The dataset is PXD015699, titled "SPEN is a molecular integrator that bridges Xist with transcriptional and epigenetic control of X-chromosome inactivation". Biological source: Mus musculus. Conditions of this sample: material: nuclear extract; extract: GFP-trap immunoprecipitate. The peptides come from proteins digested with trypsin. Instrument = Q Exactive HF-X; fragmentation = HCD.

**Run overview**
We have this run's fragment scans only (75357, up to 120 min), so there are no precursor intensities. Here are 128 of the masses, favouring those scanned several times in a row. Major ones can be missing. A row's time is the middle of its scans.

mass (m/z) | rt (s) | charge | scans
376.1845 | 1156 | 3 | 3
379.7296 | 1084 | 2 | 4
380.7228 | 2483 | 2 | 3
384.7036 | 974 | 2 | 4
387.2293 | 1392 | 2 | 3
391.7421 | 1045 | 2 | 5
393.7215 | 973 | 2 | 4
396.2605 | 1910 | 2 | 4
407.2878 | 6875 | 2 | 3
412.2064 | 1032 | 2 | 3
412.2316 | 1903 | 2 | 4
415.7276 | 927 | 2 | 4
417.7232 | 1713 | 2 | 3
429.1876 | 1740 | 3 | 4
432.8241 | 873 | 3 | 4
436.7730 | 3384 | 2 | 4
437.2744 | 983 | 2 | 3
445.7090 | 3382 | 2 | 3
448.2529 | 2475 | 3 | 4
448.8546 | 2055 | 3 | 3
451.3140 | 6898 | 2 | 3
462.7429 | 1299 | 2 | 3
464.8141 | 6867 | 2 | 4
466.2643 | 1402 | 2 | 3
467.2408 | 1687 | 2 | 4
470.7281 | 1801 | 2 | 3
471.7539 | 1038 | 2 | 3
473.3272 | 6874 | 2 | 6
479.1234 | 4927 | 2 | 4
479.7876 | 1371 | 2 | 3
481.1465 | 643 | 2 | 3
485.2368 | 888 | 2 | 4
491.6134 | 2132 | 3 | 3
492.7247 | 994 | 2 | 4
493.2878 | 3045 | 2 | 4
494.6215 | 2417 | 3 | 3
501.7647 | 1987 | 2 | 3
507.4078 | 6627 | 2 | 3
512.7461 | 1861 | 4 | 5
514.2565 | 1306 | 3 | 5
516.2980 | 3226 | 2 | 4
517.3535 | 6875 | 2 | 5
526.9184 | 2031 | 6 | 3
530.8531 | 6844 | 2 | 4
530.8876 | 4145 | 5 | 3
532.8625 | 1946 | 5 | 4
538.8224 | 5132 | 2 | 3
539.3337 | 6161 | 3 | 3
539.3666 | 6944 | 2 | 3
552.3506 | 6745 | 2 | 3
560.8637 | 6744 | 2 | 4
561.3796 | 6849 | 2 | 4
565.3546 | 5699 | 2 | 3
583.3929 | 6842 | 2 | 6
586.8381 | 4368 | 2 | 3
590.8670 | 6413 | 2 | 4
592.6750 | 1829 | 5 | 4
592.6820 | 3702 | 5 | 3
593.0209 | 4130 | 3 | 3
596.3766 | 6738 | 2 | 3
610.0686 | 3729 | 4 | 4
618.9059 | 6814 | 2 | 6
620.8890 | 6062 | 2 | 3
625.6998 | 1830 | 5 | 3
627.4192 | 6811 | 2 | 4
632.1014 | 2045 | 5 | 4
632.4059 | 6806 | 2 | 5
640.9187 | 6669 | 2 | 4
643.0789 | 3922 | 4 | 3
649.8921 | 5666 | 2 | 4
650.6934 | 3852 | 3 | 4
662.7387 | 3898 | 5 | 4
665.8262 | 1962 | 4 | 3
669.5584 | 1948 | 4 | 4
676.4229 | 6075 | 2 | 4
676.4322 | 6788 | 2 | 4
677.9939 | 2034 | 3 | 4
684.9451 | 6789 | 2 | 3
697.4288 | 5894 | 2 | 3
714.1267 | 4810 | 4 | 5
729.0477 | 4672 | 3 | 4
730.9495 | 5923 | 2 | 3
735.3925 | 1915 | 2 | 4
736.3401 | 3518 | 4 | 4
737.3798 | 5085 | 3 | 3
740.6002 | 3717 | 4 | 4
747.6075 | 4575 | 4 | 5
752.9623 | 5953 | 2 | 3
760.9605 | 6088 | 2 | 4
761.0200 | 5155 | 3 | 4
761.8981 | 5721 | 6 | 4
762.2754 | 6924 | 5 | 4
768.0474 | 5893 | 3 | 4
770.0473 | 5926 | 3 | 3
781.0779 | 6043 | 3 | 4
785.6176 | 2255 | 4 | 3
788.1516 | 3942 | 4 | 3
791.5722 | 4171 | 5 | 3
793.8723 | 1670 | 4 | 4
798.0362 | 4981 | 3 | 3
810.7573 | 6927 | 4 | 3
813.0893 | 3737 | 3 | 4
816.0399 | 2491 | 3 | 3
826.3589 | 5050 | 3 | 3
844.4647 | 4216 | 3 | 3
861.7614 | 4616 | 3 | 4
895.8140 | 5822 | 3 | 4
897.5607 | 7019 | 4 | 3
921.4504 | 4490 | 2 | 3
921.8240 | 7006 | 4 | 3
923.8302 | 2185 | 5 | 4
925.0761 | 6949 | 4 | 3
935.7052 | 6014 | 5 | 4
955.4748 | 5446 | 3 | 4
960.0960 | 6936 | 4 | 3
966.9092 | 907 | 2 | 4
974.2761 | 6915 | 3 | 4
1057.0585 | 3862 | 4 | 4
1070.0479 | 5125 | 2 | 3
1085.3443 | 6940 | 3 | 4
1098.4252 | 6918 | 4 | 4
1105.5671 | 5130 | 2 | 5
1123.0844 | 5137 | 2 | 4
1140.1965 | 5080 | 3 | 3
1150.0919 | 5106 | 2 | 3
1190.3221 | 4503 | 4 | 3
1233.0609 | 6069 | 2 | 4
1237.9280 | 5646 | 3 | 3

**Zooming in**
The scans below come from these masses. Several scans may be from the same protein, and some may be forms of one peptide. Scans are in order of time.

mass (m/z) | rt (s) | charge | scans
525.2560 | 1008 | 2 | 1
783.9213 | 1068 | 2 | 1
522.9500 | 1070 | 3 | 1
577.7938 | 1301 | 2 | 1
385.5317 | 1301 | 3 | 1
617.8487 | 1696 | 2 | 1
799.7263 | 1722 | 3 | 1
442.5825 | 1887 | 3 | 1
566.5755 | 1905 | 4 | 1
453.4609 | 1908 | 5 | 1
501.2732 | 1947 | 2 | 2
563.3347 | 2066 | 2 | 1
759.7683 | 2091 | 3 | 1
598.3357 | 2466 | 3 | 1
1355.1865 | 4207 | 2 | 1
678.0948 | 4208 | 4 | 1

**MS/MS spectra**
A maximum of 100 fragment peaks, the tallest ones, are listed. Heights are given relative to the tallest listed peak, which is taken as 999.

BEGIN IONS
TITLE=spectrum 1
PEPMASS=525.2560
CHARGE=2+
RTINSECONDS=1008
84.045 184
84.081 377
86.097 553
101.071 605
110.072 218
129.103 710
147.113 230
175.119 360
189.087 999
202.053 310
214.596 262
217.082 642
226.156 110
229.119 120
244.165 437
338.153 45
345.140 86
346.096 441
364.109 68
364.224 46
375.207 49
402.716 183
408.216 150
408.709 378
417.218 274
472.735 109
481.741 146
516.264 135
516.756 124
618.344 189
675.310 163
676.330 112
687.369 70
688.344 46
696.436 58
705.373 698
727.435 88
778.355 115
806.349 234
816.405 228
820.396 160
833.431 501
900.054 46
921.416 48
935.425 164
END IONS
Suggested sequence: SEQSSRMPK
Assignment confidence: confident, 99%
Other candidates: none in contention
Peak labels: 84.045 imm. E-H2O; 84.081 imm. K-NH3; 101.071 imm. Q; 129.103 y1-H2O; 147.113 y1; 189.087 a2; 217.082 b2; 226.156 y2-H2O; 244.165 y2; 338.153 b6++; 345.140 b3; 375.207 y3; 408.216 y7-H2O++; 408.709 y7-NH3++; 417.218 y7++; 472.735 y8-H2O++; 481.741 y8++; 618.344 y5; 675.310 b6; 687.369 y6-H2O; 688.344 y6-NH3; 705.373 y6; 778.355 a7; 806.349 b7; 816.405 y7-NH3; 833.431 y7

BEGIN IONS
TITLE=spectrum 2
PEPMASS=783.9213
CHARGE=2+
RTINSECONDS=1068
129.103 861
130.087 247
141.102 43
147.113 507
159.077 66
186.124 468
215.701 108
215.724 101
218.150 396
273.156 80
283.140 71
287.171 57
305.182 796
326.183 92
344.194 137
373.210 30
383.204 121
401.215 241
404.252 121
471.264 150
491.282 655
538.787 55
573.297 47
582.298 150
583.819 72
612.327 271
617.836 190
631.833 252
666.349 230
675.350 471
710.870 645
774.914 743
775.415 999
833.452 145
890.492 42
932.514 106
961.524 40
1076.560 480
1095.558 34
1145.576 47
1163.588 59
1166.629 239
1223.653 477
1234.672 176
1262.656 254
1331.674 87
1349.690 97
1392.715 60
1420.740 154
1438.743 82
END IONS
Suggested sequence: ASGKGPHVRADSVSAK
Assignment confidence: confident, 99%
Other candidates: none in contention
Peak labels: 129.103 y1-H2O; 130.087 y1-NH3; 147.113 y1; 159.077 b2; 186.124 internal GK; 218.150 y2; 273.156 internal SGK; 287.171 y3-H2O; 305.182 y3; 326.183 b4-H2O; 344.194 b4; 383.204 b5-H2O; 401.215 b5; 404.252 y4; 491.282 y5; 538.787 b11++; 573.297 b12-H2O++; 582.298 b12++; 583.819 y11++; 612.327 y12++; 631.833 b13++; 666.349 b14-H2O++; 675.350 b14++; 710.870 b15++; 774.914 precursor-H2O++; 775.415 precursor-NH3++; 833.452 y8; 890.492 b9; 932.514 y9; 961.524 b10; 1076.560 b11; 1145.576 b12-H2O; 1163.588 b12; 1166.629 y11; 1223.653 y12; 1234.672 a13; 1262.656 b13; 1331.674 b14-H2O; 1349.690 b14; 1420.740 b15

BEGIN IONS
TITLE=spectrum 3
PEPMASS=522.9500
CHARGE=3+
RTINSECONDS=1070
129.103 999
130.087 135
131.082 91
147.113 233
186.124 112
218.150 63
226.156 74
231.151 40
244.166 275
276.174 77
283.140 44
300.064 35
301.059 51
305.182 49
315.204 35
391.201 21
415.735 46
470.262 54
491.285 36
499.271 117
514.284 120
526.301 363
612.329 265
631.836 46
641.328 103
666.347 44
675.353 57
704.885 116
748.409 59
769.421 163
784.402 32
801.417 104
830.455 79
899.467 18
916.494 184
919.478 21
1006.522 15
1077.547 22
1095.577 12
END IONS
Same neutral mass as scan 2, at another charge and at about the same time. Recurring here: that scan's b13++, b14++, y1, y2, y3, y5 and y12++.
Suggested sequence: ASGKGPHVRADSVSAK
Assignment confidence: fairly confident, 90%
Other candidates: none in contention
Peak labels: 129.103 y1-H2O; 130.087 y1-NH3; 131.082 a2; 147.113 y1; 218.150 y2; 305.182 y3; 470.262 y14+++; 491.285 y5; 499.271 y15+++; 612.329 y12++; 631.836 b13++; 666.347 b14-H2O++; 675.353 b14++; 704.885 y14++; 748.409 y15++

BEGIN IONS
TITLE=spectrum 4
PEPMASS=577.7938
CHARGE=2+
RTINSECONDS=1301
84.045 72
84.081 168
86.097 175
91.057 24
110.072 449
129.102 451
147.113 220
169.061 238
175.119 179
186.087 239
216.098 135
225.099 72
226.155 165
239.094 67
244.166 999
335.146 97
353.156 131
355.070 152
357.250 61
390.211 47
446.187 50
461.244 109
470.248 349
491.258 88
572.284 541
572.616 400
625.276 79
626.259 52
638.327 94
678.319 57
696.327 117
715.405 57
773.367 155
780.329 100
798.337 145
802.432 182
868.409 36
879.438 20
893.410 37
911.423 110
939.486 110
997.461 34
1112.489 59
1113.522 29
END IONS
Suggested sequence: SQHSADTALPK
Assignment confidence: confident, 99%
Other candidates: none in contention
Peak labels: 84.045 imm. Q-NH3; 84.081 imm. K-NH3; 86.097 imm. L/I; 110.072 imm. H; 129.102 y1-H2O; 147.113 y1; 216.098 b2; 225.099 internal HS; 226.155 y2-H2O; 244.166 y2; 335.146 b3-H2O; 353.156 b3; 357.250 y3; 461.244 y9-H2O++; 470.248 y9++; 626.259 b6; 715.405 y7; 780.329 b8-H2O; 798.337 b8; 802.432 y8; 893.410 b9-H2O; 911.423 b9; 939.486 y9

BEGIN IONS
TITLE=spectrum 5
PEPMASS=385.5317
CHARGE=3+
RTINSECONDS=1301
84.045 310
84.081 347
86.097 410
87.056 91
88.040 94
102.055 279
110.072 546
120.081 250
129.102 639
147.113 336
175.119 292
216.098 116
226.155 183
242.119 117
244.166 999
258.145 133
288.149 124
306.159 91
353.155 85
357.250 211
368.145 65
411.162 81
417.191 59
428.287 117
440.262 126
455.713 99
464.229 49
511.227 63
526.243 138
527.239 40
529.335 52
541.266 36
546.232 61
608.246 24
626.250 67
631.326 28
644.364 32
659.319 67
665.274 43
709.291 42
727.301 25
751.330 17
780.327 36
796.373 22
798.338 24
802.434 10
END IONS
The same neutral mass as scan 4, at another charge and at about the same time. Recurring here: that scan's b2, b3, b6, b8, y1, y2, y3 and y8.
Suggested sequence: SQHSADTALPK
Assignment confidence: confident, 99%
Other candidates: none in contention
Peak labels: 84.045 imm. Q-NH3; 84.081 imm. K-NH3; 86.097 imm. L/I; 88.040 imm. D; 110.072 imm. H; 129.102 y1-H2O; 147.113 y1; 216.098 b2; 226.155 y2-H2O; 244.166 y2; 353.155 b3; 357.250 y3; 411.162 internal HSAD; 428.287 y4; 511.227 b5; 529.335 y5; 608.246 b6-H2O; 626.250 b6; 644.364 y6; 709.291 b7-H2O; 727.301 b7; 780.327 b8-H2O; 798.338 b8; 802.434 y8
Probable second peptide in the scan: RMEELHNQEVQK (4+, m/z 385.94): 288.149 b2; 417.191 b3; 546.232 b4; 659.319 b5; 796.373 b6

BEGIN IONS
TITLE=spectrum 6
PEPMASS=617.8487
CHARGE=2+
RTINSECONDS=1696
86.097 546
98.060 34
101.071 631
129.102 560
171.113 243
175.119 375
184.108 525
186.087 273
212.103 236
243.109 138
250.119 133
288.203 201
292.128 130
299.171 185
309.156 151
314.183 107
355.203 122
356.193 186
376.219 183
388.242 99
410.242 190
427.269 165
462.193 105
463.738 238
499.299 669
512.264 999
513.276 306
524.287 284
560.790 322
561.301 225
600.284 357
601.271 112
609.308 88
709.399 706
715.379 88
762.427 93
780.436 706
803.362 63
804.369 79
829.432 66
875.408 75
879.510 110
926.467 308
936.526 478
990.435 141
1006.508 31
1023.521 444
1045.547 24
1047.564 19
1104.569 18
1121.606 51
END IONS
Suggested sequence: LGQGVAPVHTQK
Assignment confidence: confident, 99%
Other candidates: none in contention
Peak labels: 86.097 imm. L/I; 101.071 imm. Q; 129.102 y1-H2O; 171.113 b2; 243.109 internal GQG; 299.171 b3; 355.203 y6++; 356.193 b4; 376.219 y3; 513.276 y4; 524.287 y10-NH3++; 709.399 y6; 762.427 y7-H2O; 780.436 y7; 879.510 y8; 936.526 y9; 1047.564 y10-NH3; 1121.606 y11

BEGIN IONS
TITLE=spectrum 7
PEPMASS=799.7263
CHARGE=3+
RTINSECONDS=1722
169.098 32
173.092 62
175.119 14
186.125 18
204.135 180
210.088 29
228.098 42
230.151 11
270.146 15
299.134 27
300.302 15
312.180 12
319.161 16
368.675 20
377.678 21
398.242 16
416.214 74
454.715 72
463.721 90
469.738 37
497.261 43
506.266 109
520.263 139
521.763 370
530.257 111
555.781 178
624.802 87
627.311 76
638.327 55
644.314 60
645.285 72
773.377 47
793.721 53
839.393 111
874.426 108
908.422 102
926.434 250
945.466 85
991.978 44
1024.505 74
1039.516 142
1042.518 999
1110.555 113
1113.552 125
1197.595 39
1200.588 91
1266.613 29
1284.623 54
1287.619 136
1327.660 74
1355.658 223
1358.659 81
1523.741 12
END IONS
Suggested sequence: ATPRPDSNSLASSAPATKDNPDGK
Assignment confidence: confident, 99%
Other candidates: none in contention
Peak labels: 169.098 internal AP; 173.092 b2; 186.125 y2-H2O; 204.135 y2; 230.151 internal TK; 270.146 b3; 319.161 y3; 398.242 internal PATK; 416.214 y4; 454.715 b9-H2O++; 463.721 b9++; 520.263 b10++; 521.763 y10++; 530.257 y5; 555.781 b11++; 627.311 internal PATKDN; 638.327 b6; 644.314 y13++; 645.285 y6; 773.377 y7; 793.721 precursor-H2O+++; 874.426 y8; 908.422 b9-H2O; 926.434 b9; 945.466 y9; 1024.505 y10-H2O; 1039.516 b10; 1042.518 y10; 1110.555 b11; 1113.552 y11; 1197.595 b12; 1200.588 y12; 1266.613 b13-H2O; 1284.623 b13; 1287.619 y13; 1327.660 a14; 1355.658 b14; 1358.659 y14; 1523.741 b16

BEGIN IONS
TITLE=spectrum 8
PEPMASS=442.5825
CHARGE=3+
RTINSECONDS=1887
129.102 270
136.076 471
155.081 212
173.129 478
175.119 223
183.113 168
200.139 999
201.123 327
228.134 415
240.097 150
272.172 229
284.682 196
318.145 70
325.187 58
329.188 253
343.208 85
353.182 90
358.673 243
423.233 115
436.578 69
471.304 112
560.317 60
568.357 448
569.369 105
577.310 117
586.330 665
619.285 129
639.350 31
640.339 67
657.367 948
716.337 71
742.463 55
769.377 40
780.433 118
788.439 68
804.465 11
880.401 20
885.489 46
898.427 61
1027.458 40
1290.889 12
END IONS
Suggested sequence: QQLAPGYPKAPR
Assignment confidence: confident, 99%
Other candidates: none in contention
Peak labels: 136.076 imm. Y; 175.119 y1; 240.097 b2-NH3; 272.172 y2; 284.682 y5++; 318.145 internal PGY; 343.208 y3; 353.182 b3-NH3; 423.233 b4-H2O; 436.578 precursor-H2O+++; 471.304 y4; 568.357 y5; 577.310 b6-H2O; 788.439 y7; 885.489 y8

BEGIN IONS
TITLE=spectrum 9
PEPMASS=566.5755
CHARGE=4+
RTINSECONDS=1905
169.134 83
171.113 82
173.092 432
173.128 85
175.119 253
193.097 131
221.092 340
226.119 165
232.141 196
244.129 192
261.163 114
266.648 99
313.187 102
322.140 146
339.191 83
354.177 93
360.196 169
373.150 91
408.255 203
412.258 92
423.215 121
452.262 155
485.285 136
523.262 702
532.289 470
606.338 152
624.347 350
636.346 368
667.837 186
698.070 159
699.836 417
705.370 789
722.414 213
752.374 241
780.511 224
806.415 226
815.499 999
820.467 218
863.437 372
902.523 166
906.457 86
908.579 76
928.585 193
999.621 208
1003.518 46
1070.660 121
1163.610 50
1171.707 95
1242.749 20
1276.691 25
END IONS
Suggested sequence: ATPRPTPVNSATAALPSKVKEK
Assignment confidence: fairly confident, 90%
Other candidates: none in contention
Peak labels: 173.092 b2; 226.119 internal ATA-H2O; 244.129 internal ATA; 313.187 internal PSK; 408.255 y7++; 412.258 internal PSKV; 452.262 internal TPRP; 606.338 b6-H2O; 624.347 b6; 722.414 y14++; 815.499 y7; 820.467 b8; 928.585 y8; 999.621 y9; 1070.660 y10; 1171.707 y11; 1242.749 y12

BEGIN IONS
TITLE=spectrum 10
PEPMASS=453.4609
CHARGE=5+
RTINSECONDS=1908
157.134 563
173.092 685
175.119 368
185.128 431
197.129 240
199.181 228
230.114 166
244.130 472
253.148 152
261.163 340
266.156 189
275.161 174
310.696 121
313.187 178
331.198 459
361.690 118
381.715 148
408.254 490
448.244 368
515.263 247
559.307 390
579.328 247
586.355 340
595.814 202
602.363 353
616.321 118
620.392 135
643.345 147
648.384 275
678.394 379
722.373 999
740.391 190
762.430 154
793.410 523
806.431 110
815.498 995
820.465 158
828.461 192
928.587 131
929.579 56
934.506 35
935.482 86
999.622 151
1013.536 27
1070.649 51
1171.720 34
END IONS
Same neutral mass as scan 9, in a different charge state and at about the same time. Recurring here: that scan's b2, b8, y7, y7++, y8, y9, y10 and y11.
Suggested sequence: ATPRPTPVNSATAALPSKVKEK
Assignment confidence: fairly confident, 90%
Other candidates: none in contention
Peak labels: 173.092 b2; 244.130 internal ATA; 253.148 b5-H2O++; 313.187 internal PSK; 408.254 y7++; 586.355 y11++; 648.384 internal PRPTPV; 815.498 y7; 820.465 b8; 928.587 y8; 934.506 b9; 999.622 y9; 1070.649 y10; 1171.720 y11

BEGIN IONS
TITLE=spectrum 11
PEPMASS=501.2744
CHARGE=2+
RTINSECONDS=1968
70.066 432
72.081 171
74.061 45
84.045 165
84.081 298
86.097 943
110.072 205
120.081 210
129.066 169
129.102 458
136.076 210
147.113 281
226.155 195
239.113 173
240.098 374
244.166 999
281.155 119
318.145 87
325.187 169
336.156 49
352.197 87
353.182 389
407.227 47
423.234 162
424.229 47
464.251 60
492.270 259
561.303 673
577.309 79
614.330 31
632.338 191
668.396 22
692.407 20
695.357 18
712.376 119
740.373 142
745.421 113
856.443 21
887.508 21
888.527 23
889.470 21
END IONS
Compared with scan 8, the neutral mass is about 324.19 Da lighter. Shifted by that mass: scan 8's y4 to 147.113 (y1 here), y5 to 244.166 (y2 here), y7 to 464.251 (y4 here), y8 to 561.303 (y5 here).
Suggested sequence: QQLAPGYPK
Assignment confidence: confident, 99%
Other candidates: none in contention
Peak labels: 70.066 imm. P; 84.045 imm. Q-NH3; 84.081 imm. K-NH3; 86.097 imm. L/I; 129.102 y1-H2O; 136.076 imm. Y; 147.113 y1; 226.155 y2-H2O; 239.113 b2-H2O; 240.098 b2-NH3; 244.166 y2; 281.155 y5++; 318.145 internal PGY; 352.197 b3-H2O; 353.182 b3-NH3; 407.227 y3; 423.234 b4-H2O; 464.251 y4; 492.270 precursor-H2O++; 561.303 y5; 577.309 b6-H2O; 632.338 y6; 740.373 b7-H2O; 745.421 y7

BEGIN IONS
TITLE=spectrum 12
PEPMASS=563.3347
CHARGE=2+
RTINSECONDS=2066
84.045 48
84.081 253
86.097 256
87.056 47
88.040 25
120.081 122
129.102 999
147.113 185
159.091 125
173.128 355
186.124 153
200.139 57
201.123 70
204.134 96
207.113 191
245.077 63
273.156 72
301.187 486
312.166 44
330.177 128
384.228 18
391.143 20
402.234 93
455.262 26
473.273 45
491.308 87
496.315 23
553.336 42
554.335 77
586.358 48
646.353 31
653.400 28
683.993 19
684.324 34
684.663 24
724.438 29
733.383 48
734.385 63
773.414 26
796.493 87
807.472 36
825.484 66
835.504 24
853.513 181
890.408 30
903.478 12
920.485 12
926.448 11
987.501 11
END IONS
Suggested sequence: SGKGPILATPGK
Assignment confidence: confident, 99%
Other candidates: none in contention
Peak labels: 84.081 imm. K-NH3; 86.097 imm. L/I; 129.102 y1-H2O; 147.113 y1; 186.124 y2-H2O; 204.134 y2; 273.156 b3; 301.187 y3; 312.166 b4-H2O; 330.177 b4; 384.228 y4-H2O; 402.234 y4; 455.262 y5-H2O; 473.273 y5; 491.308 y10++; 496.315 internal PILAT; 554.335 precursor-H2O++; 586.358 y6; 653.400 b7; 724.438 b8; 796.493 y8; 807.472 b9-H2O; 825.484 b9; 835.504 y9-H2O; 853.513 y9

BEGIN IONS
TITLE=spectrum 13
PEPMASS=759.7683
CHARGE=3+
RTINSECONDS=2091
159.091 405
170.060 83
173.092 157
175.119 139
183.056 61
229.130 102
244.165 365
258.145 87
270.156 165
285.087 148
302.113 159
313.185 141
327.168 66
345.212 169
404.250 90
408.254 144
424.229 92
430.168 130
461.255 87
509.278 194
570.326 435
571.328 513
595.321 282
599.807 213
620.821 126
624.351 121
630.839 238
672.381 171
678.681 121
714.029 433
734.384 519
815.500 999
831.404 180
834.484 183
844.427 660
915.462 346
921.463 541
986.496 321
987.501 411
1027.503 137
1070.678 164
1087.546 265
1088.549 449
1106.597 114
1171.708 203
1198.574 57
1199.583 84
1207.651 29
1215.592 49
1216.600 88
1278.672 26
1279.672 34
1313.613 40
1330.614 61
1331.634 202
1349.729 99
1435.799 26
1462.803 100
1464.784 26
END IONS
Suggested sequence: no confident match

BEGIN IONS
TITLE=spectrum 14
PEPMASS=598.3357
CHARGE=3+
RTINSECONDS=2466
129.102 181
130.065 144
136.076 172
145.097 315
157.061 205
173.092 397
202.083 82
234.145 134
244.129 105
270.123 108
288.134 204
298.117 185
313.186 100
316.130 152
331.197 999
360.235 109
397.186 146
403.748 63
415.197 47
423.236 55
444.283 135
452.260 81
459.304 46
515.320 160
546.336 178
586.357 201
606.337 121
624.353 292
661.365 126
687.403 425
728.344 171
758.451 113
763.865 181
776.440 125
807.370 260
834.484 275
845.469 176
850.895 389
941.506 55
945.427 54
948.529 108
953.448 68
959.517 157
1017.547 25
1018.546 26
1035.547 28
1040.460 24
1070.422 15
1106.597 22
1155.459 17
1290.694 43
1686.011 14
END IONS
Suggested sequence: no confident match

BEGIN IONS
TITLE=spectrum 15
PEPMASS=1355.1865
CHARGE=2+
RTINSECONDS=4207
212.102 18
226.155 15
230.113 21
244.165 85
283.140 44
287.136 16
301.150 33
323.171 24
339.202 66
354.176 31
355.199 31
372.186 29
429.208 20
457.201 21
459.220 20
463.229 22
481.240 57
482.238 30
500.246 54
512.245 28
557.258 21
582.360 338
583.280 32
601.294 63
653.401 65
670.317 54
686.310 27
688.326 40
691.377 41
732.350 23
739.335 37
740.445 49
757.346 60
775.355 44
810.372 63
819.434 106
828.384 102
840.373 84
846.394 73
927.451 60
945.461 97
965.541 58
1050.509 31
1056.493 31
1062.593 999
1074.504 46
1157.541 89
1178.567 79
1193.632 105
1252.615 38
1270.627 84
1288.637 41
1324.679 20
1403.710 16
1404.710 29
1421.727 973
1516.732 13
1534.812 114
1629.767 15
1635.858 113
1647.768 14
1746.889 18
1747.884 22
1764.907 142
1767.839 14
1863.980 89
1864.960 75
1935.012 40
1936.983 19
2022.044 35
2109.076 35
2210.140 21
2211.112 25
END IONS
Suggested sequence: AAASAQTSSAVETLPMMPPQSAPIQPK
Assignment confidence: confident, 98%
Other candidates: none in contention
Peak labels: 212.102 internal QT-H2O; 226.155 y2-H2O; 230.113 internal QT; 244.165 y2; 283.140 b4-H2O; 287.136 internal SAQ; 301.150 b4; 323.171 internal PPQ; 339.202 internal PIQ; 354.176 b5-H2O; 355.199 y3-NH3; 372.186 b5; 481.240 internal PPQSA; 482.238 b6-H2O; 500.246 b6; 582.360 y5; 583.280 b7-H2O; 601.294 b7; 653.401 y6; 670.317 b8-H2O; 688.326 b8; 757.346 b9-H2O; 775.355 b9; 828.384 b10-H2O; 846.394 b10; 927.451 b11-H2O; 945.461 b11; 965.541 y9; 1056.493 b12-H2O; 1062.593 y10; 1074.504 b12; 1157.541 b13-H2O; 1193.632 y11; 1270.627 b14-H2O; 1288.637 b14; 1324.679 y12; 1403.710 y13-H2O; 1404.710 y13-NH3; 1421.727 y13; 1516.732 b16; 1534.812 y14; 1629.767 b17-H2O; 1635.858 y15; 1647.768 b17; 1746.889 y16-H2O; 1747.884 y16-NH3; 1764.907 y16; 1863.980 y17; 1935.012 y18; 2022.044 y19; 2109.076 y20

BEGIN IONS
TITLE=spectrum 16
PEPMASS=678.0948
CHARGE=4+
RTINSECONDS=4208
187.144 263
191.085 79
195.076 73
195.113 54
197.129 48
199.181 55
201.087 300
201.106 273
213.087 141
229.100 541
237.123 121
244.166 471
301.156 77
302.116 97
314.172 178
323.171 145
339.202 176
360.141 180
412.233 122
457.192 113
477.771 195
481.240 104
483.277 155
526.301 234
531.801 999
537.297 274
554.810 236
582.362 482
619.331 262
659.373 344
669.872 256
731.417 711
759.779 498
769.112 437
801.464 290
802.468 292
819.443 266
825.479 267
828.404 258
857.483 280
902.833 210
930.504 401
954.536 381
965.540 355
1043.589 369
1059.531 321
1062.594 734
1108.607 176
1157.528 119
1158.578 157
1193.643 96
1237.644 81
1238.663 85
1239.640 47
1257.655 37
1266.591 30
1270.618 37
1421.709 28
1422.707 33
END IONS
Same neutral mass as scan 15, in a different charge state and at about the same time. Shared peaks include scan 15's b4, y2, y5, y9, y10, y11 and y13.
Suggested sequence: AAASAQTSSAVETLPMMPPQSAPIQPK
Assignment confidence: fairly confident, 90%
Other candidates: none in contention
Peak labels: 244.166 y2; 301.156 b4; 323.171 internal PPQ; 339.202 internal PIQ; 360.141 internal PMM; 457.192 internal PMMP; 481.240 internal PPQSA; 483.277 y9++; 531.801 y10++; 582.362 y5; 965.540 y9; 1062.594 y10; 1157.528 b13-H2O; 1193.643 y11; 1270.618 b14-H2O; 1421.709 y13; 1422.707 y13 iso1

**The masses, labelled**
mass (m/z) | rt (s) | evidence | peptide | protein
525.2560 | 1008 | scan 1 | SEQSSRMPK | Tcof1
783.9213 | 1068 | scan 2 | ASGKGPHVRADSVSAK | Tcof1
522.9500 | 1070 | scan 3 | ASGKGPHVRADSVSAK | Tcof1
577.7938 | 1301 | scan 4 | SQHSADTALPK | a variant or close relative of Tcof1
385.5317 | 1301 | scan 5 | SQHSADTALPK | a variant or close relative of Tcof1
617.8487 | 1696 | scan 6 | LGQGVAPVHTQK | Tcof1
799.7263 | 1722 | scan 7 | ATPRPDSNSLASSAPATKDNPDGK | Tcof1
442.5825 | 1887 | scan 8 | QQLAPGYPKAPR | Tcof1
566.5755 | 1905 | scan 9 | ATPRPTPVNSATAALPSKVKEK | Tcof1
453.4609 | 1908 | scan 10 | ATPRPTPVNSATAALPSKVKEK | Tcof1
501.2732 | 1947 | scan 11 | QQLAPGYPK | Tcof1
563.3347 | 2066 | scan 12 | SGKGPILATPGK | Tcof1
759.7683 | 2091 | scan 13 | unassigned | -
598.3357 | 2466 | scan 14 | unassigned | -
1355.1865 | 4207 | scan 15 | AAASAQTSSAVETLPMMPPQSAPIQPK | Tcof1
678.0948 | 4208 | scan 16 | AAASAQTSSAVETLPMMPPQSAPIQPK | Tcof1

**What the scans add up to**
- Scans 1, 2, 3, 4, 5, 6, 7, 8, 9, 10, 11, 12, 15 and 16: 10 peptides of Treacle protein (Tcof1, O08784) or of its close relatives.